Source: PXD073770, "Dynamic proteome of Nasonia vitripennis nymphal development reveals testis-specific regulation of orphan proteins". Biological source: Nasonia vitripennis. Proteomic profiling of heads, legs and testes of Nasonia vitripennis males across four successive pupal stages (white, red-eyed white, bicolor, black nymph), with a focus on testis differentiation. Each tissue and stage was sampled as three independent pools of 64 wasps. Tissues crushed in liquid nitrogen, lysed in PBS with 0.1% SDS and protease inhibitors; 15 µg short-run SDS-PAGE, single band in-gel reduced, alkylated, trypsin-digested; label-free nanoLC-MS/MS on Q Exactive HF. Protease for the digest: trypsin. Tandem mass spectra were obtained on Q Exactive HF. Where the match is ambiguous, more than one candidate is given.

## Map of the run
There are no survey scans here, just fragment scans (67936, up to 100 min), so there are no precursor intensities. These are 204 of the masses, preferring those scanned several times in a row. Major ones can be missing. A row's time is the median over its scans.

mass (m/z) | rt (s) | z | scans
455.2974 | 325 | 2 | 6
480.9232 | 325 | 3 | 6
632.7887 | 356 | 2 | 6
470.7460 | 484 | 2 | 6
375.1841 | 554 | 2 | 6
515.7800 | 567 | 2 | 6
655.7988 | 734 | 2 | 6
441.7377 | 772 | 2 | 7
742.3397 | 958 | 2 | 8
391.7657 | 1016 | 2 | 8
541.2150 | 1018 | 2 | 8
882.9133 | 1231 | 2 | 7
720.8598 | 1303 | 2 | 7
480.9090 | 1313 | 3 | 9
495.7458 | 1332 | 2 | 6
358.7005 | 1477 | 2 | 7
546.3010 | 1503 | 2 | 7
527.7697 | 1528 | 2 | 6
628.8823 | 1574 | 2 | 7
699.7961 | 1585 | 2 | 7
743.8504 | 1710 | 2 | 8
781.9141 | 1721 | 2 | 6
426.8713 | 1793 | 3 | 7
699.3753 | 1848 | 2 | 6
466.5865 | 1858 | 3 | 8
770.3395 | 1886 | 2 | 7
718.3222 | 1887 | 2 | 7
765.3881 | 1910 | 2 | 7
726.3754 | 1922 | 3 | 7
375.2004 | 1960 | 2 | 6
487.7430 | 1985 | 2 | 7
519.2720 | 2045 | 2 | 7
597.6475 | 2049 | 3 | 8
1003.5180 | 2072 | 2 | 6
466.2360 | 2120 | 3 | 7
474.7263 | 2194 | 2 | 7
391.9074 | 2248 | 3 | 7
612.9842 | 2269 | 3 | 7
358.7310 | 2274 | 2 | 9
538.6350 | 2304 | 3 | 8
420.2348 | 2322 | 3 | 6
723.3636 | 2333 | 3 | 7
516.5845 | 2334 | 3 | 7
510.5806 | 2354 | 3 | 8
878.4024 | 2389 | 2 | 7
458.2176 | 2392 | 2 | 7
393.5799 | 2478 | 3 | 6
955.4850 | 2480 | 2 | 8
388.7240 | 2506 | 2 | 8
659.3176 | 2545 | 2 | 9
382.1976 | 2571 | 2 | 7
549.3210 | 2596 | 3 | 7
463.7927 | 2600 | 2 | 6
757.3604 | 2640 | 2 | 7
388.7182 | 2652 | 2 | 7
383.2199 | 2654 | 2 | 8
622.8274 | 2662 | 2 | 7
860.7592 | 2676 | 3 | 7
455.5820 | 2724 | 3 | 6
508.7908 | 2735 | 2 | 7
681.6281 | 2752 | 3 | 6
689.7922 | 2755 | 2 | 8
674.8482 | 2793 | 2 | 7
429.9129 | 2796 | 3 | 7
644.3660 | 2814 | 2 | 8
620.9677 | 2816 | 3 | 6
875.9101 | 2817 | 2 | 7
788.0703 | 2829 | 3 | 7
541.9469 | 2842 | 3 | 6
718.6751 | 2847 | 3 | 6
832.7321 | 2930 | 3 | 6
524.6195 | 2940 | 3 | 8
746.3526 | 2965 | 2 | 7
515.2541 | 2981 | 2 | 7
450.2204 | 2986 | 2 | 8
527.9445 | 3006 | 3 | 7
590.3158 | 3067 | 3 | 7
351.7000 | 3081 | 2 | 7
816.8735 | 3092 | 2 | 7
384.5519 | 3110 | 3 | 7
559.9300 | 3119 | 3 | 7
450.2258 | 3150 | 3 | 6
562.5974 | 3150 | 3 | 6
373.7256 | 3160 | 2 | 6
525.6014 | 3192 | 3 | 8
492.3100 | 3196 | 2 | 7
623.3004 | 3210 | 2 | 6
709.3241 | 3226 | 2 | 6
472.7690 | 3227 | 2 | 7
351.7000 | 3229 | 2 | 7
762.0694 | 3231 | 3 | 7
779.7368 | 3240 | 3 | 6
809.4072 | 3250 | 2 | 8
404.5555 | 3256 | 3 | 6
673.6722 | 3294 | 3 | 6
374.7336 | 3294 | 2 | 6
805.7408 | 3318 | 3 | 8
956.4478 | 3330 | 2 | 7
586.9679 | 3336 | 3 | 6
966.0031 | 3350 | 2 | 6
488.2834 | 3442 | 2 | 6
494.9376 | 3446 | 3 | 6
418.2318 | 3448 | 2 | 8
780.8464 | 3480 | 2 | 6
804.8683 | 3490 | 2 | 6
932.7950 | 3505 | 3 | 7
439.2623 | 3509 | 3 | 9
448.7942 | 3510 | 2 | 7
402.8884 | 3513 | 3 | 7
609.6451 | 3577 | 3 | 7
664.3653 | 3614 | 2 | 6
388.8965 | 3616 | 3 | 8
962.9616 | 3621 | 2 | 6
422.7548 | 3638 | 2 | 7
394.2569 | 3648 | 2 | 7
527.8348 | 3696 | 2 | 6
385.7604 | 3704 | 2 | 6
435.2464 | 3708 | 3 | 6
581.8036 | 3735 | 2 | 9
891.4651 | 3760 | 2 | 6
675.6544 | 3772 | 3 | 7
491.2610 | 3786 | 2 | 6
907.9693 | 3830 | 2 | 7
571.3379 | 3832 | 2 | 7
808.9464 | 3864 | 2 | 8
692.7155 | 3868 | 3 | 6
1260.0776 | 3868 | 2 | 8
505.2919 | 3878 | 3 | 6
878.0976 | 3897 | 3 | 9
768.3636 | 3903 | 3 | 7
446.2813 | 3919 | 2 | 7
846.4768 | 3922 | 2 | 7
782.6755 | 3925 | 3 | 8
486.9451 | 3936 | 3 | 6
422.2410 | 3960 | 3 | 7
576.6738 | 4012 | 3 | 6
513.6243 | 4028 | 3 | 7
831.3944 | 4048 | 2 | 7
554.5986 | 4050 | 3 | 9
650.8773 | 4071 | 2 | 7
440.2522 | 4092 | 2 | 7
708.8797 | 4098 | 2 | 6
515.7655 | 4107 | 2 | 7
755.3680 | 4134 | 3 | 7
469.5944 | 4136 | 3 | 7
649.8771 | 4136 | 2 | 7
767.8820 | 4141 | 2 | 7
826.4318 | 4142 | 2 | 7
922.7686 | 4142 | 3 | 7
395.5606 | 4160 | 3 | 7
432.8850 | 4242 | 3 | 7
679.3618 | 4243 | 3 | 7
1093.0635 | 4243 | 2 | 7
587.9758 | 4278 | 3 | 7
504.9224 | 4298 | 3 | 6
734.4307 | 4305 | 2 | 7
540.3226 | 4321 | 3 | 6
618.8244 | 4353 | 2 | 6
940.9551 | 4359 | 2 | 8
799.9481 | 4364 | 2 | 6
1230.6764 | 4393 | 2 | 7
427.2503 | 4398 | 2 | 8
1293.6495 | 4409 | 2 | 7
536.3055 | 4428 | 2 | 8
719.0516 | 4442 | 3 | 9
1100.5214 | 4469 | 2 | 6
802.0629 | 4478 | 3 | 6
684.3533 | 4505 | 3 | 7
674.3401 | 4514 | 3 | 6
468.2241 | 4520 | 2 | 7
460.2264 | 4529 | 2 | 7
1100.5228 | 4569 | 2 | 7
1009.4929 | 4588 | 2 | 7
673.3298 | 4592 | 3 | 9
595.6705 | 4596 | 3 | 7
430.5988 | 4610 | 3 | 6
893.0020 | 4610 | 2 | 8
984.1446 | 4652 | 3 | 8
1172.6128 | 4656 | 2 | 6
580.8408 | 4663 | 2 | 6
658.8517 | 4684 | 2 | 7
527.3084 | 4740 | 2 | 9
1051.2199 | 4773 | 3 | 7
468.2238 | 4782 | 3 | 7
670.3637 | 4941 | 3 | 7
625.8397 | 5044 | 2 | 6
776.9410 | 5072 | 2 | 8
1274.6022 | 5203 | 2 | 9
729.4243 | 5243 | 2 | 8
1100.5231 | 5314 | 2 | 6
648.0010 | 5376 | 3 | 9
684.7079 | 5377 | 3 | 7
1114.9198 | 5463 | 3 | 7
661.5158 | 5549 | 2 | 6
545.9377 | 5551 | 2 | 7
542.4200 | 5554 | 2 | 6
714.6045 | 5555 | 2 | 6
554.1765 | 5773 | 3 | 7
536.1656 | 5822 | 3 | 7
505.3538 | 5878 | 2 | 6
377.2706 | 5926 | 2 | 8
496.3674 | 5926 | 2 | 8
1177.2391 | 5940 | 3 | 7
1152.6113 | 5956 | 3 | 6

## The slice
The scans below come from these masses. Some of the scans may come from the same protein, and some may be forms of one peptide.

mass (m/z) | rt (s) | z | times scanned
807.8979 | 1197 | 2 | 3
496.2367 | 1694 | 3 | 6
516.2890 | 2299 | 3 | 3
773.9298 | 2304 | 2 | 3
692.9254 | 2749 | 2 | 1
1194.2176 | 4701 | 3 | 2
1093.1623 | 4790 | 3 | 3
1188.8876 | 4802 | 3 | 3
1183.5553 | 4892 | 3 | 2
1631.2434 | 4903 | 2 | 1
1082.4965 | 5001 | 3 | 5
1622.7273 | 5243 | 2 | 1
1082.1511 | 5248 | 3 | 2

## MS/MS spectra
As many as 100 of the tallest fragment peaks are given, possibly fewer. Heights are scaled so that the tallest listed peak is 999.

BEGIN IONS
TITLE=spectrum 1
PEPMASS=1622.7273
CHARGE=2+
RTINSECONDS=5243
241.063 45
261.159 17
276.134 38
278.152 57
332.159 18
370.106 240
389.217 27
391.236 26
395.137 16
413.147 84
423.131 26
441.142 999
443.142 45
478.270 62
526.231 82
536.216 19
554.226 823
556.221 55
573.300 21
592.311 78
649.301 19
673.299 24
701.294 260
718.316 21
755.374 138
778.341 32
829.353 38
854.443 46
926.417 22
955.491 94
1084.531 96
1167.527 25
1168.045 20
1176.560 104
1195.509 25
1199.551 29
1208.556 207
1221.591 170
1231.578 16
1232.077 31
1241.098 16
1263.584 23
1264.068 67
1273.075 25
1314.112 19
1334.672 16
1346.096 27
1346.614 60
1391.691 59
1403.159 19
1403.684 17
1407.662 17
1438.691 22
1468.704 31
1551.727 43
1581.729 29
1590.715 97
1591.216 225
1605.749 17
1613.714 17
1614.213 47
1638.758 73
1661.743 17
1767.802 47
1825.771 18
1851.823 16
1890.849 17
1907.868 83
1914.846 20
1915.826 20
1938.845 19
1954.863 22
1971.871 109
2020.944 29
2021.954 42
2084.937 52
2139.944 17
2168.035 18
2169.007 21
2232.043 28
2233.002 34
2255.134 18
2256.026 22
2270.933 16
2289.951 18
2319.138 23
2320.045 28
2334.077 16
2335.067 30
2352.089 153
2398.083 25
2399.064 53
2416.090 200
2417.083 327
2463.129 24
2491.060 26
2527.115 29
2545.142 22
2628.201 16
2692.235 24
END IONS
Assignment: C(+39.99)PEALFQPSFLGM(+15.99)ESC(+57.02)GIHETVYNSIMK
Certainty: likely
Not ruled out: none close
Protein: Actin (100116889, A0A7M7LIZ1), if the peptide is right
Peak assignments:
b2	241.06
internal LF	261.16
internal FQ	276.13
y2	278.15
internal PSF	332.16
b3	370.11
internal LFQ	389.22
y3	391.24
a4	413.15
b4-H2O	423.13
b4	441.14
y4	478.27
a5	526.23
b5-H2O	536.22
b5	554.23
y5	592.31
internal PSFLGM(+15.99)	649.30
a6	673.30
b6	701.29
y6	755.37
b7	829.35
y7	854.44
y8	955.49
y9	1084.53
y21-H2O 2+	1199.55
y21 2+	1208.56
y10	1221.59
y22-H2O 2+	1263.58
y22-NH3 2+	1264.07
y11	1334.67
y12	1391.69
y13	1551.73
prec-CH4SO 2+	1590.72
prec-CH4SO 2+ M+1	1591.22
prec-H2O 2+	1613.71
prec-NH3 2+	1614.21
y14	1638.76
y15	1767.80
y17-CH4SO	1907.87
y16	1914.85
y17	1971.87
y18-CH4SO	2020.94
y18-CH4SO M+1	2021.95
y18	2084.94
b20	2289.95
y21-CH4SO	2352.09
y21-H2O	2398.08
y21-NH3	2399.06
y21	2416.09
y21 M+1	2417.08
y22-NH3	2527.12

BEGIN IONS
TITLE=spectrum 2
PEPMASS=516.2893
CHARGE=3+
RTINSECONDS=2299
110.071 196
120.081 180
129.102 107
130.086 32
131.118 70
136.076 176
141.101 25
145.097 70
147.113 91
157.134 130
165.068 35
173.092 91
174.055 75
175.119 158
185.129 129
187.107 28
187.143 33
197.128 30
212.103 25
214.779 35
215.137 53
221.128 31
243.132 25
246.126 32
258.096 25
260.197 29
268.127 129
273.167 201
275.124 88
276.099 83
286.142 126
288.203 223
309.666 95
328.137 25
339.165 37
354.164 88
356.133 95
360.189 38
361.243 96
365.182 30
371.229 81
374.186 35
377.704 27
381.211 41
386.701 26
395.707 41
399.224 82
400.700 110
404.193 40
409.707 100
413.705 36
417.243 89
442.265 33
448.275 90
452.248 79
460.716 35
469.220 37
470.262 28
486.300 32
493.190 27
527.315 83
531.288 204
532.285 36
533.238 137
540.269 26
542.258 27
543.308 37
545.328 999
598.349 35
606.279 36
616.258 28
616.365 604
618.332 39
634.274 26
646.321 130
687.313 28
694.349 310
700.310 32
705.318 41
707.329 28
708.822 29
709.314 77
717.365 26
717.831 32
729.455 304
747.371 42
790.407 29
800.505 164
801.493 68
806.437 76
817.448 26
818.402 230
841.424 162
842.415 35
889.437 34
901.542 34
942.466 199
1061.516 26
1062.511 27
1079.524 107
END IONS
Assignment: M(+15.99)QKEITALAPSTIK
Certainty: near certain
Not ruled out: none close
Protein: Actin (100116889, A0A7M7LIZ1)
Peak assignments:
y1-H2O	129.10
y1-NH3	130.09
internal TA-CO	145.10
y1	147.11
internal AL-CO	157.13
internal TA	173.09
internal AL	185.13
internal IT-CO	187.14
internal IT-H2O	197.13
b2-CH4SO	212.10
internal IT	215.14
internal EI	243.13
b2-H2O	258.10
y2	260.20
y5 2+	273.17
b2	276.10
y3	361.24
b6-H2O 2+	365.18
internal KEI	371.23
b6 2+	374.19
internal PSTI	399.22
b7-H2O 2+	400.70
b3	404.19
b7 2+	409.71
y9-H2O 2+	442.27
y4	448.28
y5-H2O	527.32
b4	533.24
y5	545.33
y6-H2O	598.35
y6	616.37
b5	646.32
y7	729.46
b6	747.37
a7	790.41
b7	818.40
y9	901.54

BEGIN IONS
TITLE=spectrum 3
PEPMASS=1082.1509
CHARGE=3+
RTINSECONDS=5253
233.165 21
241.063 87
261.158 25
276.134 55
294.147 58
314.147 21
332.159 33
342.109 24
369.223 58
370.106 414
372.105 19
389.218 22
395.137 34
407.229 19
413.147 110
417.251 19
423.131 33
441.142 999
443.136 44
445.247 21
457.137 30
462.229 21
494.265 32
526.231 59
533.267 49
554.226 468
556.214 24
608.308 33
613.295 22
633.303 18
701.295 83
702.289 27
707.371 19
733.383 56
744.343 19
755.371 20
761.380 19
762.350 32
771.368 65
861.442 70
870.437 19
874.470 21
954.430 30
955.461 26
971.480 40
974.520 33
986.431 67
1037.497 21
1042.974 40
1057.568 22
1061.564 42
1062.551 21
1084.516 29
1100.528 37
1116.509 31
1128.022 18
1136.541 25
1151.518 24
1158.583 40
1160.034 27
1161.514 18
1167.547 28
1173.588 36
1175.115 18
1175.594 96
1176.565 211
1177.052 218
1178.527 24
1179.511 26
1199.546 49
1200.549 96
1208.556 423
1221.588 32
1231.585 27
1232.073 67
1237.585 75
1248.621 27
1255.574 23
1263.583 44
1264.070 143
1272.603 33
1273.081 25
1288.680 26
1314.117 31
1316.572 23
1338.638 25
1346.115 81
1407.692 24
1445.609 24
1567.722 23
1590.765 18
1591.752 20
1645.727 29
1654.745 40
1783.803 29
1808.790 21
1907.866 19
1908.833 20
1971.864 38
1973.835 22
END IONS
Assignment: C(+39.99)PEALFQPSFLGMESC(+57.02)GIHETVYNSIM(+15.99)K
Certainty: likely
Not ruled out: none close
Protein: Actin (100116889, A0A7M7LIZ1), if the peptide is right
Peak assignments:
internal LF-CO	233.17
b2	241.06
internal LF	261.16
internal FQ	276.13
y2	294.15
internal PSF-H2O	314.15
internal PSF	332.16
a3	342.11
b3	370.11
y3-H2O	389.22
y3	407.23
a4	413.15
b4-H2O	423.13
b4	441.14
internal PSFL	445.25
y4	494.27
a5	526.23
b5	554.23
y5	608.31
internal PSFLGM	633.30
b6	701.30
y6-CH4SO	707.37
y6	771.37
y7	870.44
y17-CH4SO 2+	954.43
y8	971.48
y17 2+	986.43
y18 2+	1042.97
y9	1100.53
y19 2+	1116.51
y20-CH4SO 2+	1128.02
y20-NH3 2+	1151.52
y20 2+	1160.03
y10-CH4SO	1173.59
y21-H2O 2+	1199.55
y21 2+	1208.56
y10	1237.59
b11-H2O	1255.57
y22-H2O 2+	1263.58
y22-NH3 2+	1264.07
y23-CH4SO 2+	1314.12
y23 2+	1346.12
y12	1407.69
y13	1567.72
y14-CH4SO	1590.77
y14	1654.75
y15	1783.80
y17-CH4SO	1907.87
y17	1971.86

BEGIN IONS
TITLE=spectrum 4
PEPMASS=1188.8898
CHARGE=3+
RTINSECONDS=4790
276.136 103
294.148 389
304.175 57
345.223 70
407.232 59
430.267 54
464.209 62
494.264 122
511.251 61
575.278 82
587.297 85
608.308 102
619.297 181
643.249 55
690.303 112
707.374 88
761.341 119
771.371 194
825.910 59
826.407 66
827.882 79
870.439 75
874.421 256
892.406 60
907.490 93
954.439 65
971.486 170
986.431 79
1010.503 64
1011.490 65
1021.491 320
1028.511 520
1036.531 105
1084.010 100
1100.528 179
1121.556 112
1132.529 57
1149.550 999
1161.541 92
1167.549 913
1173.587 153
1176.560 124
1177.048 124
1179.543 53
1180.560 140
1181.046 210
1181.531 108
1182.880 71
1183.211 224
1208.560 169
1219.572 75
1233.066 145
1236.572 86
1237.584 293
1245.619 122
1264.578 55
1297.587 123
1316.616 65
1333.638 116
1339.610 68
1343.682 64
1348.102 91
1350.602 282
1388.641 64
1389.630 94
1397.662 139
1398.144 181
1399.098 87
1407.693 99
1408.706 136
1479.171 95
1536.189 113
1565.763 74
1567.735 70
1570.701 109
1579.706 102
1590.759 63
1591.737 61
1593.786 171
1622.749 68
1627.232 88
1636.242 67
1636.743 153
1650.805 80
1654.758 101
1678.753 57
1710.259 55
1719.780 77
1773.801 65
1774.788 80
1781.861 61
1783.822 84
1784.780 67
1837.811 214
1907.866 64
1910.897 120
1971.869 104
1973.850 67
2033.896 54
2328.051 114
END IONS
Assignment: FRC(+57.02)PEALFQPSFLGMESC(+57.02)GIHETVYNSIM(+15.99)K
Certainty: near certain
Not ruled out: none close
Protein: Actin (100116889, A0A7M7LIZ1)
Peak assignments:
y2-H2O	276.14
y2	294.15
b2	304.18
y3	407.23
y4-CH4SO	430.27
b3	464.21
y4	494.26
b8 2+	511.25
b9 2+	575.28
y10-CH4SO 2+	587.30
y5	608.31
y10 2+	619.30
b5	690.30
y6-CH4SO	707.37
b6	761.34
y6	771.37
b14 2+	825.91
b14 2+ M+1	826.41
y14 2+	827.88
y7	870.44
b7	874.42
y15 2+	892.41
y8-CH4SO	907.49
y17-CH4SO 2+	954.44
y8	971.49
y17 2+	986.43
b8	1021.49
y9-CH4SO	1036.53
y9	1100.53
a9	1121.56
b9-NH3	1132.53
b9	1149.55
prec-CH4SO 3+	1167.55
y10-CH4SO	1173.59
y21-CH4SO 2+	1176.56
prec-H2O 3+	1182.88
prec-NH3 3+	1183.21
y21 2+	1208.56
y10-H2O	1219.57
b21 2+	1233.07
y10	1237.58
b22 2+	1297.59
b11-NH3	1316.62
b11	1333.64
b23-NH3 2+	1339.61
b23 2+	1348.10
b24-H2O 2+	1388.64
b24 2+	1397.66
y12	1407.69
y12 M+1	1408.71
b25 2+	1479.17
b26 2+	1536.19
y13	1567.74
b27-H2O 2+	1570.70
b27 2+	1579.71
y14-CH4SO	1590.76
b13	1593.79
y28-NH3 2+	1622.75
b28-H2O 2+	1627.23
b28 2+	1636.24
y14-H2O	1636.74
b14	1650.81
y14	1654.76
b15	1781.86
y15	1783.82
y17-CH4SO	1907.87
b16	1910.90
y17	1971.87
b20	2328.05

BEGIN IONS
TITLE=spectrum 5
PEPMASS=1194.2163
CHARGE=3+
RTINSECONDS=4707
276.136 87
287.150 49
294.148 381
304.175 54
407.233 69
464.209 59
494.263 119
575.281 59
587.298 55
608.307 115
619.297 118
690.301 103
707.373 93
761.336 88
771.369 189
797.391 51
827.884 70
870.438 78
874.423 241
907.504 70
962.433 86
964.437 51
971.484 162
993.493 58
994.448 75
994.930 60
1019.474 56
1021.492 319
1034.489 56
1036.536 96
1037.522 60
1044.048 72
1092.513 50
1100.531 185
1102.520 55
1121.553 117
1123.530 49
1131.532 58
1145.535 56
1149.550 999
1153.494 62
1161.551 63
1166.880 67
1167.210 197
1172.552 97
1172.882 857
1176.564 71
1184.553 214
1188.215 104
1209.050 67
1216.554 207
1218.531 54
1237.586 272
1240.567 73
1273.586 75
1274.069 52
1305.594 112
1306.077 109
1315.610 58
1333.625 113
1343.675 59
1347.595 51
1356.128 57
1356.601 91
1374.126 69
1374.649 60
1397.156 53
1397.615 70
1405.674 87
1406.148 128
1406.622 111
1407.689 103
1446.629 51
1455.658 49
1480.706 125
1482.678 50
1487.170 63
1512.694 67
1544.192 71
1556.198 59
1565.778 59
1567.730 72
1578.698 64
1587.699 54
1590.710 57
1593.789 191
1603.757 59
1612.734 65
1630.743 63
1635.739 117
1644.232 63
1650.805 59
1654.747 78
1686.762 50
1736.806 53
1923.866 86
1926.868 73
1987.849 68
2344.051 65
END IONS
Relative to scan 4, this peptide measures about 15.98 Da heavier. The peaks in common include scan 4's y8, y9, y10, y10 2+, y12, y13, y14 and y14 2+. Moved by the same mass, divided by the ion's charge: scan 4's b16 to 1926.87, b20 to 2344.05, b22 2+ to 1305.59, b25 2+ to 1487.17, b26 2+ to 1544.19.
Assignment: FRC(+57.02)PEALFQPSFLGM(+15.99)ESC(+57.02)GIHETVYNSIM(+15.99)K
Certainty: near certain
Not ruled out: none close
Protein: Actin (100116889, A0A7M7LIZ1)
Peak assignments:
y2-H2O	276.14
b2-NH3	287.15
y2	294.15
b2	304.18
y3	407.23
b3	464.21
y4	494.26
b9 2+	575.28
y10-CH4SO 2+	587.30
y5	608.31
y10 2+	619.30
b5	690.30
y6-CH4SO	707.37
b6	761.34
y6	771.37
b13 2+	797.39
y14 2+	827.88
y7	870.44
b7	874.42
y8	971.48
a8	993.49
b8	1021.49
y9-CH4SO	1036.54
y9	1100.53
a9	1121.55
b9-H2O	1131.53
b9	1149.55
prec-CH4SO 3+	1172.88
y21-CH4SO 2+	1184.55
prec-H2O 3+	1188.22
y21 2+	1216.55
y10	1237.59
b22 2+	1305.59
b11-H2O	1315.61
b11	1333.63
b23-NH3 2+	1347.60
y12	1407.69
b12	1480.71
b25 2+	1487.17
b26 2+	1544.19
y13	1567.73
b27-H2O 2+	1578.70
b27 2+	1587.70
b13	1593.79
y28-NH3 2+	1630.74
b28-NH3 2+	1635.74
b28 2+	1644.23
b14	1650.81
y14	1654.75
y17-CH4SO	1923.87
b16	1926.87
y17	1987.85
b20	2344.05

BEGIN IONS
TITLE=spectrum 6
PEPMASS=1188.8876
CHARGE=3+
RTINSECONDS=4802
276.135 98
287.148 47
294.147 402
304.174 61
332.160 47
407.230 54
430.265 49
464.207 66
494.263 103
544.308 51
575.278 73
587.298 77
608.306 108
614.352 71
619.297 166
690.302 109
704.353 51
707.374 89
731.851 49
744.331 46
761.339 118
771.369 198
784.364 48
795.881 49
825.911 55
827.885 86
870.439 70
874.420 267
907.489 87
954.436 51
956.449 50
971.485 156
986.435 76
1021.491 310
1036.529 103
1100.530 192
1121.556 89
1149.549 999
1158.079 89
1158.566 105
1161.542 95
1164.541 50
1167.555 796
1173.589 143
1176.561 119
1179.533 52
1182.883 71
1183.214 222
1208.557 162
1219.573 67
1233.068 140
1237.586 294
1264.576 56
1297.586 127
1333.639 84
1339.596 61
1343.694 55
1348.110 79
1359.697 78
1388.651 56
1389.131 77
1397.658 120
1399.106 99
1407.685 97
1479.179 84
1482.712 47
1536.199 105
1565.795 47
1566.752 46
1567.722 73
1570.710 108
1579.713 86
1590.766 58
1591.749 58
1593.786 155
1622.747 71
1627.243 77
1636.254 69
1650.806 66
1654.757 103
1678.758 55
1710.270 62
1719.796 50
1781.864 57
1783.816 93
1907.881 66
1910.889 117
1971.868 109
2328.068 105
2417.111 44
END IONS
The same precursor as scan 4 and at about the same time. Shared peaks include scan 4's y12, y13, y14, y14 2+, y15, y17, y17 2+ and y21 2+.
Assignment: FRC(+57.02)PEALFQPSFLGMESC(+57.02)GIHETVYNSIM(+15.99)K
Certainty: near certain
Not ruled out: none close
Protein: Actin (100116889, A0A7M7LIZ1)
Peak assignments:
y2-H2O	276.14
b2-NH3	287.15
y2	294.15
b2	304.17
internal PSF	332.16
y3	407.23
y4-CH4SO	430.27
b3	464.21
y4	494.26
y5-CH4SO	544.31
b9 2+	575.28
y10-CH4SO 2+	587.30
y5	608.31
y10 2+	619.30
b5	690.30
y12 2+	704.35
y6-CH4SO	707.37
b12-H2O 2+	731.85
b6	761.34
y6	771.37
y13 2+	784.36
y14-CH4SO 2+	795.88
b14 2+	825.91
y14 2+	827.89
y7	870.44
b7	874.42
y8-CH4SO	907.49
y17-CH4SO 2+	954.44
y8	971.49
y17 2+	986.44
b8	1021.49
y9-CH4SO	1036.53
y9	1100.53
a9	1121.56
b9	1149.55
b20 2+	1164.54
prec-CH4SO 3+	1167.56
y10-CH4SO	1173.59
prec-H2O 3+	1182.88
prec-NH3 3+	1183.21
y21 2+	1208.56
y10-H2O	1219.57
b21 2+	1233.07
y10	1237.59
b22 2+	1297.59
b11	1333.64
b23-NH3 2+	1339.60
y12-CH4SO	1343.69
b23 2+	1348.11
b24-H2O 2+	1388.65
b24-NH3 2+	1389.13
b24 2+	1397.66
y12	1407.69
b25 2+	1479.18
b26 2+	1536.20
a13	1565.80
y13	1567.72
b27-H2O 2+	1570.71
b27 2+	1579.71
y14-CH4SO	1590.77
b13	1593.79
b28-H2O 2+	1627.24
b28 2+	1636.25
b14	1650.81
y14	1654.76
y15-CH4SO	1719.80
b15	1781.86
y15	1783.82
b16	1910.89
y17	1971.87
b20	2328.07

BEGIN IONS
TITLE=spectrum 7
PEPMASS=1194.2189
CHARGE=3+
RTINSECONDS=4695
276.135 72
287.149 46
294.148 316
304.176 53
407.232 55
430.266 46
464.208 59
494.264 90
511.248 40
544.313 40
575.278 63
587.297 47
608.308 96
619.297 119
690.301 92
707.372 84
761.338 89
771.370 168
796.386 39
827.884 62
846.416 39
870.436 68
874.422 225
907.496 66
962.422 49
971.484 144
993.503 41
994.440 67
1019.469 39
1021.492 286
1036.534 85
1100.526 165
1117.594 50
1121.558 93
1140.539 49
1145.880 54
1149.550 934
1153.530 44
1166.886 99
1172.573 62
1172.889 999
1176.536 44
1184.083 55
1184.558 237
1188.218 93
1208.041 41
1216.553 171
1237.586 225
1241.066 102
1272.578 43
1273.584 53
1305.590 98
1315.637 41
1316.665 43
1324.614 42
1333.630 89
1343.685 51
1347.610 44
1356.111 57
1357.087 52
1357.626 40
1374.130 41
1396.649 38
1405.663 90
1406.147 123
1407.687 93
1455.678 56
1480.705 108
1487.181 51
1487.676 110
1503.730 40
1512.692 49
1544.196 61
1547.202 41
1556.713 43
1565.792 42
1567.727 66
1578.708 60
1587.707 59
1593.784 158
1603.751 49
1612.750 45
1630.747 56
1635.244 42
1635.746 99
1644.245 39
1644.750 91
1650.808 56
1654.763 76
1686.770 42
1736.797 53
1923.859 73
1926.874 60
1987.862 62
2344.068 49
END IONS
The same precursor as scan 5 and at about the same time. Shared peaks include scan 5's y10, y10 2+, y12, y13, y14, y14 2+, y17 and y21 2+.
Assignment: FRC(+57.02)PEALFQPSFLGM(+15.99)ESC(+57.02)GIHETVYNSIM(+15.99)K
Certainty: near certain
Not ruled out: none close
Protein: Actin (100116889, A0A7M7LIZ1)
Peak assignments:
y2-H2O	276.14
b2-NH3	287.15
y2	294.15
b2	304.18
y3	407.23
y4-CH4SO	430.27
b3	464.21
y4	494.26
b8 2+	511.25
b9 2+	575.28
y10-CH4SO 2+	587.30
y5	608.31
y10 2+	619.30
b5	690.30
y6-CH4SO	707.37
b6	761.34
y6	771.37
y14 2+	827.88
y7	870.44
b7	874.42
y8	971.48
y17 2+	994.44
b8	1021.49
y9-CH4SO	1036.53
y9	1100.53
a9	1121.56
b9	1149.55
prec-CH4SO 3+	1172.89
y21-CH4SO 2+	1184.56
prec-H2O 3+	1188.22
y21-NH3 2+	1208.04
y21 2+	1216.55
y10	1237.59
b21 2+	1241.07
b22 2+	1305.59
b11-H2O	1315.64
b11	1333.63
b23-NH3 2+	1347.61
b23 2+	1356.11
b24-H2O 2+	1396.65
y12	1407.69
b12	1480.71
b25 2+	1487.18
b25 2+ M+1	1487.68
y13-CH4SO	1503.73
b26 2+	1544.20
a13	1565.79
y13	1567.73
b27-H2O 2+	1578.71
b27 2+	1587.71
b13	1593.78
y28-NH3 2+	1630.75
b28-H2O 2+	1635.24
b28-NH3 2+	1635.75
b28 2+	1644.25
b28 2+ M+1	1644.75
b14	1650.81
y14	1654.76
y17-CH4SO	1923.86
b16	1926.87
y17	1987.86
b20	2344.07

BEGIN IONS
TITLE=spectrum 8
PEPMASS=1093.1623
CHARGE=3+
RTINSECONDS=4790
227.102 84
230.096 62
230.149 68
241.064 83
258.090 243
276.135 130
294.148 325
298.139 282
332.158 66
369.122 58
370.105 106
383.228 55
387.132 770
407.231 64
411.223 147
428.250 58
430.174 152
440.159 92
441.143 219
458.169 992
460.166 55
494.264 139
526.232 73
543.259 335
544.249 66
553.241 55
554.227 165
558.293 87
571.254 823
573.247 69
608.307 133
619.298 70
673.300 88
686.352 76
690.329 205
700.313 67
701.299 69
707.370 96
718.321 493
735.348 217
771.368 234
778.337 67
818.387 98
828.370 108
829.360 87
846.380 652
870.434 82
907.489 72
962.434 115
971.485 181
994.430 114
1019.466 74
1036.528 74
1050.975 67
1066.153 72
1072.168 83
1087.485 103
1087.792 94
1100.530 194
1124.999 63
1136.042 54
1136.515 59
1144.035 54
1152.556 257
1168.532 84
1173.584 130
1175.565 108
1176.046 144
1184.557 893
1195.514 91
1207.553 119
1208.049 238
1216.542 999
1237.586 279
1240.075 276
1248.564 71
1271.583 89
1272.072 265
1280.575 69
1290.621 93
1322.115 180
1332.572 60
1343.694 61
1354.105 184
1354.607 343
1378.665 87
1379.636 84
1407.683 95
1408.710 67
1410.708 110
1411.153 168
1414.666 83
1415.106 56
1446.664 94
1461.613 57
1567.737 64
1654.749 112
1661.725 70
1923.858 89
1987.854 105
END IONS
Compared with scan 6, the neutral mass is about 287.18 Da lighter. Recurring here: that scan's y6, y7, y8, y9, y10, y10 2+, y12 and y14.
Assignment: C(+57.02)PEALFQPSFLGM(+15.99)ESC(+57.02)GIHETVYNSIM(+15.99)K
Certainty: near certain
Not ruled out: none close
Protein: Actin (100116889, A0A7M7LIZ1)
Peak assignments:
internal PE	227.10
a2	230.10
y2-CH4SO	230.15
b2	258.09
y2-H2O	276.14
y2	294.15
internal PEA	298.14
internal PSF	332.16
b3-H2O	369.12
b3	387.13
y3	407.23
internal PEAL	411.22
a4	430.17
b4-H2O	440.16
b4	458.17
y4	494.26
a5	543.26
b5-H2O	553.24
internal PEALF	558.29
b5	571.25
y5	608.31
y10 2+	619.30
internal PEALFQ	686.35
a6	690.33
b6-H2O	700.31
y6-CH4SO	707.37
b6	718.32
y6	771.37
a7	818.39
b7-H2O	828.37
b7-NH3	829.36
b7	846.38
y7	870.43
y8-CH4SO	907.49
y17-CH4SO 2+	962.43
y8	971.49
y17 2+	994.43
y9-CH4SO	1036.53
y18 2+	1050.98
prec-NH3 3+	1087.49
y9	1100.53
y10-CH4SO	1173.58
b21-H2O 2+	1195.51
y21-H2O 2+	1207.55
y21-H2O 2+ M+1	1208.05
y21 2+	1216.54
y10	1237.59
y22-H2O 2+	1271.58
y22-NH3 2+	1272.07
y22 2+	1280.58
b11	1290.62
y23-CH4SO 2+	1322.12
y12-CH4SO	1343.69
y23 2+	1354.11
y23 2+ M+1	1354.61
y12	1407.68
y14	1654.75
y17-CH4SO	1923.86
y17	1987.85

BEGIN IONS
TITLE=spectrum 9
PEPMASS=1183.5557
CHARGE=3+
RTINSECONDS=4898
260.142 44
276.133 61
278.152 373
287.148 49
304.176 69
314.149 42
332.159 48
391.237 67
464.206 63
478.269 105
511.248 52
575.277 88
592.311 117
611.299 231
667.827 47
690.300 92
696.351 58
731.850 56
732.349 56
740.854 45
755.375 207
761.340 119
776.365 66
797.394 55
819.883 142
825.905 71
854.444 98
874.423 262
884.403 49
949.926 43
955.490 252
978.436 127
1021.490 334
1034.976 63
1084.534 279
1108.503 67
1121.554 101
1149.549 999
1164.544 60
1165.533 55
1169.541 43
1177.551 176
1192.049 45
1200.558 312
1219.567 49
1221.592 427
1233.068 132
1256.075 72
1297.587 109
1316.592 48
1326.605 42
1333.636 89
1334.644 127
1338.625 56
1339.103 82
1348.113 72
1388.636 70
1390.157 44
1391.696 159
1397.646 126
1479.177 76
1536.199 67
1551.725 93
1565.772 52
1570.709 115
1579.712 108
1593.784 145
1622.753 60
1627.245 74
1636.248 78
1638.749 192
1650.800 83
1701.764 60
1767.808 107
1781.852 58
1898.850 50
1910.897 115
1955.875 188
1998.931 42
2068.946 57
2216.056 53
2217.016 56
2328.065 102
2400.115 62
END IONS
Compared with scan 6, this peptide measures about 16.00 Da lighter. Shared peaks include scan 6's b21 2+, b22 2+, b23 2+, b24 2+, b25 2+, b26 2+, b27 2+ and b28 2+. Moved by the same mass: that scan's y2 to 278.15, y3 to 391.24, y4 to 478.27, y5 to 592.31, y6 to 755.38.
Assignment: FRC(+57.02)PEALFQPSFLGMESC(+57.02)GIHETVYNSIMK
Certainty: near certain
Not ruled out: none close
Protein: Actin (100116889, A0A7M7LIZ1)
Peak assignments:
y2-H2O	260.14
internal FQ	276.13
y2	278.15
b2-NH3	287.15
b2	304.18
internal PSF-H2O	314.15
internal PSF	332.16
y3	391.24
b3	464.21
y4	478.27
b8 2+	511.25
b9 2+	575.28
y5	592.31
y10 2+	611.30
b5	690.30
y12 2+	696.35
b12-H2O 2+	731.85
b12-NH3 2+	732.35
b12 2+	740.85
y6	755.38
b6	761.34
y13 2+	776.37
b13 2+	797.39
y14 2+	819.88
b14 2+	825.91
y7	854.44
b7	874.42
y15 2+	884.40
y16 2+	949.93
y8	955.49
y17 2+	978.44
b8	1021.49
y18 2+	1034.98
y9	1084.53
y19 2+	1108.50
a9	1121.55
b9	1149.55
b20 2+	1164.54
prec-H2O 3+	1177.55
y21-NH3 2+	1192.05
y21 2+	1200.56
y10	1221.59
b21 2+	1233.07
y22-NH3 2+	1256.08
b22 2+	1297.59
b11-NH3	1316.59
b11	1333.64
b11 M+1	1334.64
b23-H2O 2+	1339.10
b23 2+	1348.11
b24-H2O 2+	1388.64
y12	1391.70
b24 2+	1397.65
b25 2+	1479.18
b26 2+	1536.20
y13	1551.73
b27-H2O 2+	1570.71
b27 2+	1579.71
b13	1593.78
b28-H2O 2+	1627.25
b28 2+	1636.25
y14	1638.75
b14	1650.80
b29 2+	1701.76
y15	1767.81
b15	1781.85
y16	1898.85
b16	1910.90
y17	1955.88
y18	2068.95
b20	2328.07
y21	2400.12

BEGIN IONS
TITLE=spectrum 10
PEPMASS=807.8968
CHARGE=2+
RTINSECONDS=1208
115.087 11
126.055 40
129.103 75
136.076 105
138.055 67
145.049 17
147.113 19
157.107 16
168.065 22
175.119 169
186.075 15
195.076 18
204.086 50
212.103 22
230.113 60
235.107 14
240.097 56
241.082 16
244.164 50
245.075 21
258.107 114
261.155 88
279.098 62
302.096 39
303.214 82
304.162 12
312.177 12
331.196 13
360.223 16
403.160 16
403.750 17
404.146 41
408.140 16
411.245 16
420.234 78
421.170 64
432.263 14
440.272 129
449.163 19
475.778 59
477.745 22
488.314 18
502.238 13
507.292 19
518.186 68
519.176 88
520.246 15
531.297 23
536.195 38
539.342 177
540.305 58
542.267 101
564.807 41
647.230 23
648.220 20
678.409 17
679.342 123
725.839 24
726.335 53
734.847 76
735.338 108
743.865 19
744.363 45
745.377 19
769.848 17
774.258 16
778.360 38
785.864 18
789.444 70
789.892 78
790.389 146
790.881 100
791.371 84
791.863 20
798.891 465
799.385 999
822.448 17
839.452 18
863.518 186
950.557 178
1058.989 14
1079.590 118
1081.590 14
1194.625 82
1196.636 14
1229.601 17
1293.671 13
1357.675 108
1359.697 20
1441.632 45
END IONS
Assignment: QEYDESGPGIVHRK
Certainty: near certain
Not ruled out: none close
Protein: Actin (100116889, A0A7M7LIZ1)
Peak assignments:
y1-H2O	129.10
imm Y	136.08
y1	147.11
internal GPG	212.10
a2	230.11
b2-H2O	240.10
b2-NH3	241.08
internal DE	245.08
b2	258.11
internal YD	279.10
y2	303.21
b3-H2O	403.16
y7 2+	403.75
b3-NH3	404.15
internal EYD	408.14
b3	421.17
y8 2+	432.26
y3	440.27
y9 2+	475.78
b4-H2O	518.19
b4-NH3	519.18
y10-H2O 2+	531.30
b4	536.20
y4	539.34
y10 2+	540.31
b5-H2O	647.23
b5-NH3	648.22
y12 2+	679.34
b13-H2O 2+	725.84
b13-NH3 2+	726.34
b13 2+	734.85
y13 2+	743.87
prec-H2O 2+	798.89
prec-NH3 2+	799.39
y8	863.52
y9	950.56
y10	1079.59
y11	1194.63
y12	1357.68

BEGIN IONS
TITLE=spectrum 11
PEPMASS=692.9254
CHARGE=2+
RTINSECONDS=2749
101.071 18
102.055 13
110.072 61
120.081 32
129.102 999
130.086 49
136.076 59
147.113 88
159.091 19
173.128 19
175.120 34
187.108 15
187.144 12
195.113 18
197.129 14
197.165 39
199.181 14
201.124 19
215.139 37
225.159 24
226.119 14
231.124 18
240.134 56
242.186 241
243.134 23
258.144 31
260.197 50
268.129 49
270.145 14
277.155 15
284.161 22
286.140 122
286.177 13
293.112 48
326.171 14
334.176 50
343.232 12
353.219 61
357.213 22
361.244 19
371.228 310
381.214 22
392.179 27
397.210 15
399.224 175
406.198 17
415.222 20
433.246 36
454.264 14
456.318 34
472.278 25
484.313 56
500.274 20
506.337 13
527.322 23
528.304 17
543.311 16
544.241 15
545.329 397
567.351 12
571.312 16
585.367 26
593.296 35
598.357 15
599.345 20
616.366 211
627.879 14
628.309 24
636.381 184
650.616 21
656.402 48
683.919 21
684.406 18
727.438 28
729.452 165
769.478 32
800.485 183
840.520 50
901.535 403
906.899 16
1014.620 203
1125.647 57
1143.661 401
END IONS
Assignment: EITALAPSTIKIK
Certainty: toss-up
Not ruled out: none close
Protein: Actin (100116889, A0A7M7LIZ1), if the peptide is right
Peak assignments:
a1	102.06
y1-H2O	129.10
y1-NH3	130.09
y1	147.11
a2	215.14
y2-H2O	242.19
b2	243.13
y2	260.20
b3-H2O	326.17
b4-H2O	397.21
b4	415.22
b5	528.30
b6	599.35
prec-H2O 2+	683.92
prec-NH3 2+	684.41
y7-NH3	769.48
y8-NH3	840.52
b11	1125.65

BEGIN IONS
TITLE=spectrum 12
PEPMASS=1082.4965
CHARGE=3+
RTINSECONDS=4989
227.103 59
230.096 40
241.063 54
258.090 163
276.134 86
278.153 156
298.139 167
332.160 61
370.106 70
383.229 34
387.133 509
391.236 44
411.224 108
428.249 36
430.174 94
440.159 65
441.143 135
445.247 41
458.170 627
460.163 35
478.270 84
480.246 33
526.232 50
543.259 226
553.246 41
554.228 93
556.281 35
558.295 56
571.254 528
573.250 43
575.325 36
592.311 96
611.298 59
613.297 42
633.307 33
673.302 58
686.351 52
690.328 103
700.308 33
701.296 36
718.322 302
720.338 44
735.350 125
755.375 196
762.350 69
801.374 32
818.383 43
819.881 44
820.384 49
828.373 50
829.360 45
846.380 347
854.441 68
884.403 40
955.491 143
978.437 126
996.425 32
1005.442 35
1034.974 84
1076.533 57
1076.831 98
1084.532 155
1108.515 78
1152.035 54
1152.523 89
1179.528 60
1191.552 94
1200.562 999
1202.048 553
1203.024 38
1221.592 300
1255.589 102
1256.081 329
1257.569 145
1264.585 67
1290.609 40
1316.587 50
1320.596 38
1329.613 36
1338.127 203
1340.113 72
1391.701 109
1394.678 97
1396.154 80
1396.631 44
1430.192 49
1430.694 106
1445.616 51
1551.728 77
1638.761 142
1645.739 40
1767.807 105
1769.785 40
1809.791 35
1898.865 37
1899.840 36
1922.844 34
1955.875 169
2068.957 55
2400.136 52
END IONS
Compared with scan 8, this peptide measures about 32.00 Da lighter. The peaks in common include that scan's b2, b3, b4, b5, b6, b7 and b11. Moved by the same mass, divided by the ion's charge: scan 8's y17 to 1955.88, y17 2+ to 978.44, y18 2+ to 1034.97, y21 2+ to 1200.56, y22 2+ to 1264.59.
Assignment: C(+57.02)PEALFQPSFLGMESC(+57.02)GIHETVYNSIMK
Certainty: near certain
Not ruled out: none close
Protein: Actin (100116889, A0A7M7LIZ1)
Peak assignments:
internal PE	227.10
a2	230.10
b2	258.09
internal FQ	276.13
y2	278.15
internal PEA	298.14
internal PSF	332.16
b3	387.13
y3	391.24
internal PEAL	411.22
a4	430.17
b4-H2O	440.16
internal PSFL	445.25
b4	458.17
y4	478.27
a5	543.26
b5-H2O	553.25
internal PEALF	558.30
b5	571.25
y5	592.31
y10 2+	611.30
internal PSFLGM	633.31
internal PEALFQ	686.35
a6	690.33
b6-H2O	700.31
b6	718.32
y6	755.38
a7	818.38
y14 2+	819.88
y14 2+ M+1	820.38
b7-H2O	828.37
b7-NH3	829.36
b7	846.38
y7	854.44
y15 2+	884.40
y8	955.49
y17 2+	978.44
y18 2+	1034.97
prec-NH3 3+	1076.83
y9	1084.53
y19 2+	1108.52
y20 2+	1152.04
y21-H2O 2+	1191.55
y21 2+	1200.56
y10	1221.59
y22-H2O 2+	1255.59
y22-NH3 2+	1256.08
y22 2+	1264.59
b11	1290.61
b12-H2O	1329.61
y23 2+	1338.13
y12	1391.70
y24 2+	1394.68
y25 2+	1430.19
y25 2+ M+1	1430.69
y13	1551.73
y14	1638.76
y15	1767.81
y16	1898.87
y17	1955.88
y18	2068.96

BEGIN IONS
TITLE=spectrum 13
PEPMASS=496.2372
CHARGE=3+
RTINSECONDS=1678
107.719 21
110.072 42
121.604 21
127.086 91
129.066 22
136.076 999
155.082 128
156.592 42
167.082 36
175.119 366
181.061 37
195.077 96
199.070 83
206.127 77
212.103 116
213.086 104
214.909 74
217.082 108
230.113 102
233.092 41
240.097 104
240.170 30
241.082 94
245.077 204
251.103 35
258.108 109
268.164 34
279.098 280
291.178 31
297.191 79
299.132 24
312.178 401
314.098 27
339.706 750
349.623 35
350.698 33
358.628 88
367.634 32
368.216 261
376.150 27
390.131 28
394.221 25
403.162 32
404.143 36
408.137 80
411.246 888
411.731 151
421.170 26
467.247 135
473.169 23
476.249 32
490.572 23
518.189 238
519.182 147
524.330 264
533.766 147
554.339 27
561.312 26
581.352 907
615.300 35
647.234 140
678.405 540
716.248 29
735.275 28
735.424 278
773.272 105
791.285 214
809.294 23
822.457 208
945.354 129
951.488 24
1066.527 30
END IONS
Compared with scan 10, this peptide measures about 128.09 Da lighter. Shared peaks include scan 10's b2 and b3. Shifted by that mass, divided by the ion's charge: that scan's y2 to 175.12 (y1 here), y3 to 312.18 (y2 here), y4 to 411.25 (y3 here), y7 2+ to 339.71 (y6 2+ here), y8 to 735.42 (y7 here).
Assignment: QEYDESGPGIVHR
Certainty: near certain
Not ruled out: none close
Protein: Actin (100116889, A0A7M7LIZ1)
Peak assignments:
imm H	110.07
internal GP-CO	127.09
imm Y	136.08
internal GP	155.08
y2 2+	156.59
y1	175.12
internal ES-H2O	199.07
y3 2+	206.13
internal GPG	212.10
internal ES	217.08
a2	230.11
b2-H2O	240.10
b2-NH3	241.08
internal DE	245.08
internal YD-CO	251.10
b2	258.11
internal PGI	268.16
internal YD	279.10
y5 2+	291.18
internal SGPG	299.13
y2	312.18
y6 2+	339.71
y7 2+	368.22
internal EYD-H2O	390.13
y3-NH3	394.22
b3-H2O	403.16
b3-NH3	404.14
internal EYD	408.14
y3	411.25
y8 2+	411.73
b3	421.17
y9-H2O 2+	467.25
y9 2+	476.25
b4-H2O	518.19
y4	524.33
y10 2+	533.77
y5	581.35
y11 2+	615.30
b5-H2O	647.23
y6	678.41
y7	735.42
b7-H2O	791.29
b7	809.29
y8	822.46
b9-H2O	945.35
y10	1066.53

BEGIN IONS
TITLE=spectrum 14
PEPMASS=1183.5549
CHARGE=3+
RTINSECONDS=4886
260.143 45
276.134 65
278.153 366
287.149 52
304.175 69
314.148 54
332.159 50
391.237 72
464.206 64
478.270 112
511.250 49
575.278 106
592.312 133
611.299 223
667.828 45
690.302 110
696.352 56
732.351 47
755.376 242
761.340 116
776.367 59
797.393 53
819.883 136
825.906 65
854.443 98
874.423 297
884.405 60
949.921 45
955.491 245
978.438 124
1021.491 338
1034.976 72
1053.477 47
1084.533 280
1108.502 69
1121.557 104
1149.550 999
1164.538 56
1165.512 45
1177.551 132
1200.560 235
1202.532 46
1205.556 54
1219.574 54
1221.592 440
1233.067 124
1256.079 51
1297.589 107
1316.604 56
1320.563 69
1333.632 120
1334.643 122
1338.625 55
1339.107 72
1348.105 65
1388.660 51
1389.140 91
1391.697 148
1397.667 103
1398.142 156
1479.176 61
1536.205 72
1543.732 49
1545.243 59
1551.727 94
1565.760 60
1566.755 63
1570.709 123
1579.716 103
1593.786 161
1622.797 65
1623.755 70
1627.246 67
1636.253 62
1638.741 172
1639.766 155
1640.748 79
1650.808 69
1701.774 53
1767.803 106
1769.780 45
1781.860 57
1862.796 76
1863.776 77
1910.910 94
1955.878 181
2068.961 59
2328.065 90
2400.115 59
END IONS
Same precursor as scan 9 and at about the same time. Shared peaks include scan 9's y16 2+, y17, y17 2+, y18, y18 2+, y19 2+, y21 and y21 2+.
Assignment: FRC(+57.02)PEALFQPSFLGMESC(+57.02)GIHETVYNSIMK
Certainty: near certain
Not ruled out: none close
Protein: Actin (100116889, A0A7M7LIZ1)
Peak assignments:
y2-H2O	260.14
internal FQ	276.13
y2	278.15
b2-NH3	287.15
b2	304.18
internal PSF-H2O	314.15
internal PSF	332.16
y3	391.24
b3	464.21
y4	478.27
b8 2+	511.25
b9 2+	575.28
y5	592.31
y10 2+	611.30
b5	690.30
y12 2+	696.35
y6	755.38
b6	761.34
y13 2+	776.37
b13 2+	797.39
y14 2+	819.88
b14 2+	825.91
y7	854.44
b7	874.42
y15 2+	884.41
y16 2+	949.92
y8	955.49
y17 2+	978.44
b8	1021.49
y18 2+	1034.98
y9	1084.53
y19 2+	1108.50
a9	1121.56
b9	1149.55
b20 2+	1164.54
prec-H2O 3+	1177.55
y21 2+	1200.56
y10	1221.59
b21 2+	1233.07
y22-NH3 2+	1256.08
b22 2+	1297.59
b11-NH3	1316.60
b11	1333.63
b11 M+1	1334.64
b23-H2O 2+	1339.11
b23 2+	1348.11
b24-NH3 2+	1389.14
y12	1391.70
b25 2+	1479.18
b26 2+	1536.21
y13	1551.73
b27-H2O 2+	1570.71
b27 2+	1579.72
b13	1593.79
b28-H2O 2+	1627.25
b28 2+	1636.25
b14	1650.81
b29 2+	1701.77
y15	1767.80
b15	1781.86
y17	1955.88
y18	2068.96
b20	2328.07
y21	2400.12

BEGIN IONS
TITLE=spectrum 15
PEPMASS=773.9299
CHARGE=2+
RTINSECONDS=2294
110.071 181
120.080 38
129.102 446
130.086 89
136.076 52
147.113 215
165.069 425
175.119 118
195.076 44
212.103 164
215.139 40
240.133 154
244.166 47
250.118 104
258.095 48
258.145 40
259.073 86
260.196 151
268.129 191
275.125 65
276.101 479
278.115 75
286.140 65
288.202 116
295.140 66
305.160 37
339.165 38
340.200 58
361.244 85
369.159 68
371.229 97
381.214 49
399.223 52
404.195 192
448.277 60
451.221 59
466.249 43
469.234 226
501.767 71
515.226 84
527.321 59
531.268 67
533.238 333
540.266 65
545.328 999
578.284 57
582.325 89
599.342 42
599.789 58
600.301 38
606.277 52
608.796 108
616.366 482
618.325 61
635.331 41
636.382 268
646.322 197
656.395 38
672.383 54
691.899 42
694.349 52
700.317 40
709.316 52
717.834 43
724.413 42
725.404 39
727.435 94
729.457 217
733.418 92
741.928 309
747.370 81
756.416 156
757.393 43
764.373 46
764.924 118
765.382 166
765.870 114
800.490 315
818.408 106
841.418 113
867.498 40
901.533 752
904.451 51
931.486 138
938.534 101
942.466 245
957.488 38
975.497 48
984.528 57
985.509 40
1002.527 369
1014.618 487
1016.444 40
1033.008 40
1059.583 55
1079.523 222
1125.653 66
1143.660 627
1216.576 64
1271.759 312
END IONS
Same neutral mass as scan 2, at another charge and at about the same time. Recurring here: scan 2's y1, y2, y3, y4, y5, y6, y7 and y9.
Assignment: M(+15.99)QKEITALAPSTIK
Certainty: near certain
Not ruled out: none close
Protein: Actin (100116889, A0A7M7LIZ1)
Peak assignments:
y1-H2O	129.10
y1-NH3	130.09
y1	147.11
b2-CH4SO	212.10
internal IT	215.14
internal KE-H2O	240.13
internal KE	258.15
b2-NH3	259.07
y2	260.20
internal PST-H2O	268.13
b2	276.10
internal PST	286.14
b3-CH4SO	340.20
y3	361.24
internal KEI	371.23
internal PSTI	399.22
b3	404.20
y4	448.28
b8 2+	466.25
b9 2+	501.77
b4-H2O	515.23
y5-H2O	527.32
b4	533.24
y5	545.33
b5-CH4SO	582.33
y6-NH3	599.34
y6	616.37
a5	618.33
b12-H2O 2+	635.33
y12 2+	636.38
b5	646.32
y13-NH3 2+	691.90
y7	729.46
prec-CH4SO 2+	741.93
b6	747.37
prec-H2O 2+	764.92
y8	800.49
b7	818.41
b8-CH4SO	867.50
y9	901.53
b8	931.49
b9-CH4SO	938.53
b9-NH3	985.51
b9	1002.53
y10	1014.62
y11-H2O	1125.65
y11	1143.66
y12	1271.76

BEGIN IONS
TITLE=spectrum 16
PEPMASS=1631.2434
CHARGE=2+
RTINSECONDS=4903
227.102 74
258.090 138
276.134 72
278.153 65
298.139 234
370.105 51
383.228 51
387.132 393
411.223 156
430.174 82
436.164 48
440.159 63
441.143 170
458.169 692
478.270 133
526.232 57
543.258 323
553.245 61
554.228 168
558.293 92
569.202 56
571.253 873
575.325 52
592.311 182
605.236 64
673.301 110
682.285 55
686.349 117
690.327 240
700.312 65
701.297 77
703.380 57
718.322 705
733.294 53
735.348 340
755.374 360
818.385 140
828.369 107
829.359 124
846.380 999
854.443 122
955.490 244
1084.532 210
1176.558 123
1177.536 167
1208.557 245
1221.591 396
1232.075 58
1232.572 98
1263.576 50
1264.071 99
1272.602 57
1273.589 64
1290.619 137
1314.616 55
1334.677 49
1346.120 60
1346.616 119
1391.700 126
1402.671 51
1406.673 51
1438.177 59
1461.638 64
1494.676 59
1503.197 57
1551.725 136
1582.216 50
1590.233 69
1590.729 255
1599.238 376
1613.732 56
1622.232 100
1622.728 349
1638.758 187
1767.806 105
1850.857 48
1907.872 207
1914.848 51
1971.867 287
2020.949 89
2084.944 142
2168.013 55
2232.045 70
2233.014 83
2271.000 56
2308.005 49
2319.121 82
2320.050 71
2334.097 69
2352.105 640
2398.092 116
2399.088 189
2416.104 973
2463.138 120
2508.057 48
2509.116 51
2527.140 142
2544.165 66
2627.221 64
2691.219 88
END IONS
Compared with scan 8, the neutral mass is about 15.99 Da lighter. Recurring here: that scan's b2, b3, b4, b5, b6, b7 and b11. Shifted by that mass: scan 8's y2 to 278.15, y4 to 478.27, y5 to 592.31, y6 to 755.37, y7 to 854.44.
Assignment: C(+57.02)PEALFQPSFLGM(+15.99)ESC(+57.02)GIHETVYNSIMK
Certainty: near certain
Not ruled out: none close
Protein: Actin (100116889, A0A7M7LIZ1)
Peak assignments:
internal PE	227.10
b2	258.09
internal FQ	276.13
y2	278.15
internal PEA	298.14
b3	387.13
internal PEAL	411.22
a4	430.17
b4-H2O	440.16
b4	458.17
y4	478.27
a5	543.26
b5-H2O	553.25
internal PEALF	558.29
b5	571.25
y5	592.31
internal PEALFQ	686.35
a6	690.33
b6-H2O	700.31
b6	718.32
y6	755.37
a7	818.39
b7-H2O	828.37
b7-NH3	829.36
b7	846.38
y7	854.44
y8	955.49
y9	1084.53
y21-CH4SO 2+	1176.56
b10	1177.54
y21 2+	1208.56
y10	1221.59
y22-H2O 2+	1263.58
y22-NH3 2+	1264.07
b11-NH3	1273.59
b11	1290.62
y11	1334.68
y23 2+	1346.12
y23 2+ M+1	1346.62
y12	1391.70
y24 2+	1402.67
y25 2+	1438.18
b13	1494.68
y13	1551.73
prec-CH4SO 2+	1599.24
prec-H2O 2+	1622.23
prec-NH3 2+	1622.73
y14	1638.76
y15	1767.81
y17-CH4SO	1907.87
y16	1914.85
y17	1971.87
y18-CH4SO	2020.95
y18	2084.94
y19-CH4SO	2168.01
y21-CH4SO	2352.11
y21-H2O	2398.09
y21-NH3	2399.09
y21	2416.10
y22-NH3	2527.14
y22	2544.17
y23-CH4SO	2627.22
y23	2691.22

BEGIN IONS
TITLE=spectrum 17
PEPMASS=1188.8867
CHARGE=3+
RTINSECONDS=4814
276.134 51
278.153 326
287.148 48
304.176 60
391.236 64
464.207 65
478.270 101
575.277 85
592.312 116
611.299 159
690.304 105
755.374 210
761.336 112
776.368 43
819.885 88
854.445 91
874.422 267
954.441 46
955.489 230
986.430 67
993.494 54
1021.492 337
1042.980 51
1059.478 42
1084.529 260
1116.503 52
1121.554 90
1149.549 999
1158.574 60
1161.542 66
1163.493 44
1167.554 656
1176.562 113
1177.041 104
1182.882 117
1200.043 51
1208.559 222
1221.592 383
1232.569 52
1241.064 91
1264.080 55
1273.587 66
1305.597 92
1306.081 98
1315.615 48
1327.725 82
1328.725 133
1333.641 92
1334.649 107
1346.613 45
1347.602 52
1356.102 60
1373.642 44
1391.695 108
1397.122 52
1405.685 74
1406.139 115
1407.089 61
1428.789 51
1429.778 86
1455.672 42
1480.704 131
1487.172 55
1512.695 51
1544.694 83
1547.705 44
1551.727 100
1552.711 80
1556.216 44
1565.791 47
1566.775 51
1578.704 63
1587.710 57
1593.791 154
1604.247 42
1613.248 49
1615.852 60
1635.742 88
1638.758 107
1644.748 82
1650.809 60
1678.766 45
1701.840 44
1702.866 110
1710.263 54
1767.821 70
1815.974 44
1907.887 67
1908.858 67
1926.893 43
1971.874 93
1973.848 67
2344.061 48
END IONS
The same precursor as scan 6 and at about the same time. A modification may sit on another residue here, which would move the fragments between the two sites. The peaks in common include scan 6's b9, b9 2+, b11, b13, b14, y17, y17 2+ and y21 2+.
Assignment: FRC(+57.02)PEALFQPSFLGM(+15.99)ESC(+57.02)GIHETVYNSIMK
Certainty: near certain
Not ruled out: none close
Protein: Actin (100116889, A0A7M7LIZ1)
Peak assignments:
internal FQ	276.13
y2	278.15
b2-NH3	287.15
b2	304.18
y3	391.24
b3	464.21
y4	478.27
b9 2+	575.28
y5	592.31
y10 2+	611.30
b5	690.30
y6	755.37
b6	761.34
y13 2+	776.37
y14 2+	819.89
y7	854.45
b7	874.42
y17-CH4SO 2+	954.44
y8	955.49
y17 2+	986.43
a8	993.49
b8	1021.49
y18 2+	1042.98
y9	1084.53
y19 2+	1116.50
a9	1121.55
b9	1149.55
prec-CH4SO 3+	1167.55
prec-H2O 3+	1182.88
y21-NH3 2+	1200.04
y21 2+	1208.56
y10	1221.59
b21 2+	1241.06
y22-NH3 2+	1264.08
b22 2+	1305.60
b11-H2O	1315.62
b11	1333.64
b11 M+1	1334.65
b23-NH3 2+	1347.60
b23 2+	1356.10
y12	1391.70
b24-NH3 2+	1397.12
b12	1480.70
b25 2+	1487.17
y13	1551.73
a13	1565.79
b27-H2O 2+	1578.70
b27 2+	1587.71
b13	1593.79
b28-NH3 2+	1635.74
y14	1638.76
b14	1650.81
y15	1767.82
b16-H2O	1908.86
b16	1926.89
y17	1971.87
b20	2344.06

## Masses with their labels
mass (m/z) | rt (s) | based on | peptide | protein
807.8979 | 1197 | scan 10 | QEYDESGPGIVHRK | Actin (A0A7M7LIZ1)
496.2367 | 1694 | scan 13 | QEYDESGPGIVHR | Actin (A0A7M7LIZ1)
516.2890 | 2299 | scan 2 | M(+15.99)QKEITALAPSTIK | Actin (A0A7M7LIZ1)
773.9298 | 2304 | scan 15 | M(+15.99)QKEITALAPSTIK | Actin (A0A7M7LIZ1)
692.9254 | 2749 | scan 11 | EITALAPSTIKIK (uncertain) | Actin (A0A7M7LIZ1), if the peptide is right
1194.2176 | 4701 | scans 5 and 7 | FRC(+57.02)PEALFQPSFLGM(+15.99)ESC(+57.02)GIHETVYNSIM(+15.99)K | Actin (A0A7M7LIZ1)
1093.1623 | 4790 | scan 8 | C(+57.02)PEALFQPSFLGM(+15.99)ESC(+57.02)GIHETVYNSIM(+15.99)K | Actin (A0A7M7LIZ1)
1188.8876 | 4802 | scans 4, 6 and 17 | FRC(+57.02)PEALFQPSFLGM(+15.99)ESC(+57.02)GIHETVYNSIMK | Actin (A0A7M7LIZ1)
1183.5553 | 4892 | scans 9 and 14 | FRC(+57.02)PEALFQPSFLGMESC(+57.02)GIHETVYNSIMK | Actin (A0A7M7LIZ1)
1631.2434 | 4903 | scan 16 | C(+57.02)PEALFQPSFLGM(+15.99)ESC(+57.02)GIHETVYNSIMK | Actin (A0A7M7LIZ1)
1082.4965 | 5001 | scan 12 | C(+57.02)PEALFQPSFLGMESC(+57.02)GIHETVYNSIMK | Actin (A0A7M7LIZ1)
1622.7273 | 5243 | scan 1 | C(+39.99)PEALFQPSFLGM(+15.99)ESC(+57.02)GIHETVYNSIMK (uncertain) | Actin (A0A7M7LIZ1), if the peptide is right
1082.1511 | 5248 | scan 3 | C(+39.99)PEALFQPSFLGMESC(+57.02)GIHETVYNSIM(+15.99)K (uncertain) | Actin (A0A7M7LIZ1), if the peptide is right

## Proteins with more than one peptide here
- Scans 2, 4, 5, 6, 7, 8, 9, 10, 12, 13, 14, 15, 16 and 17: 5 peptides of Actin (100116889, A0A7M7LIZ1). These scans cover residues 256-285, 314-327 and 361-374 of its 376 residues. Scans 1, 3 and 11 may belong here too.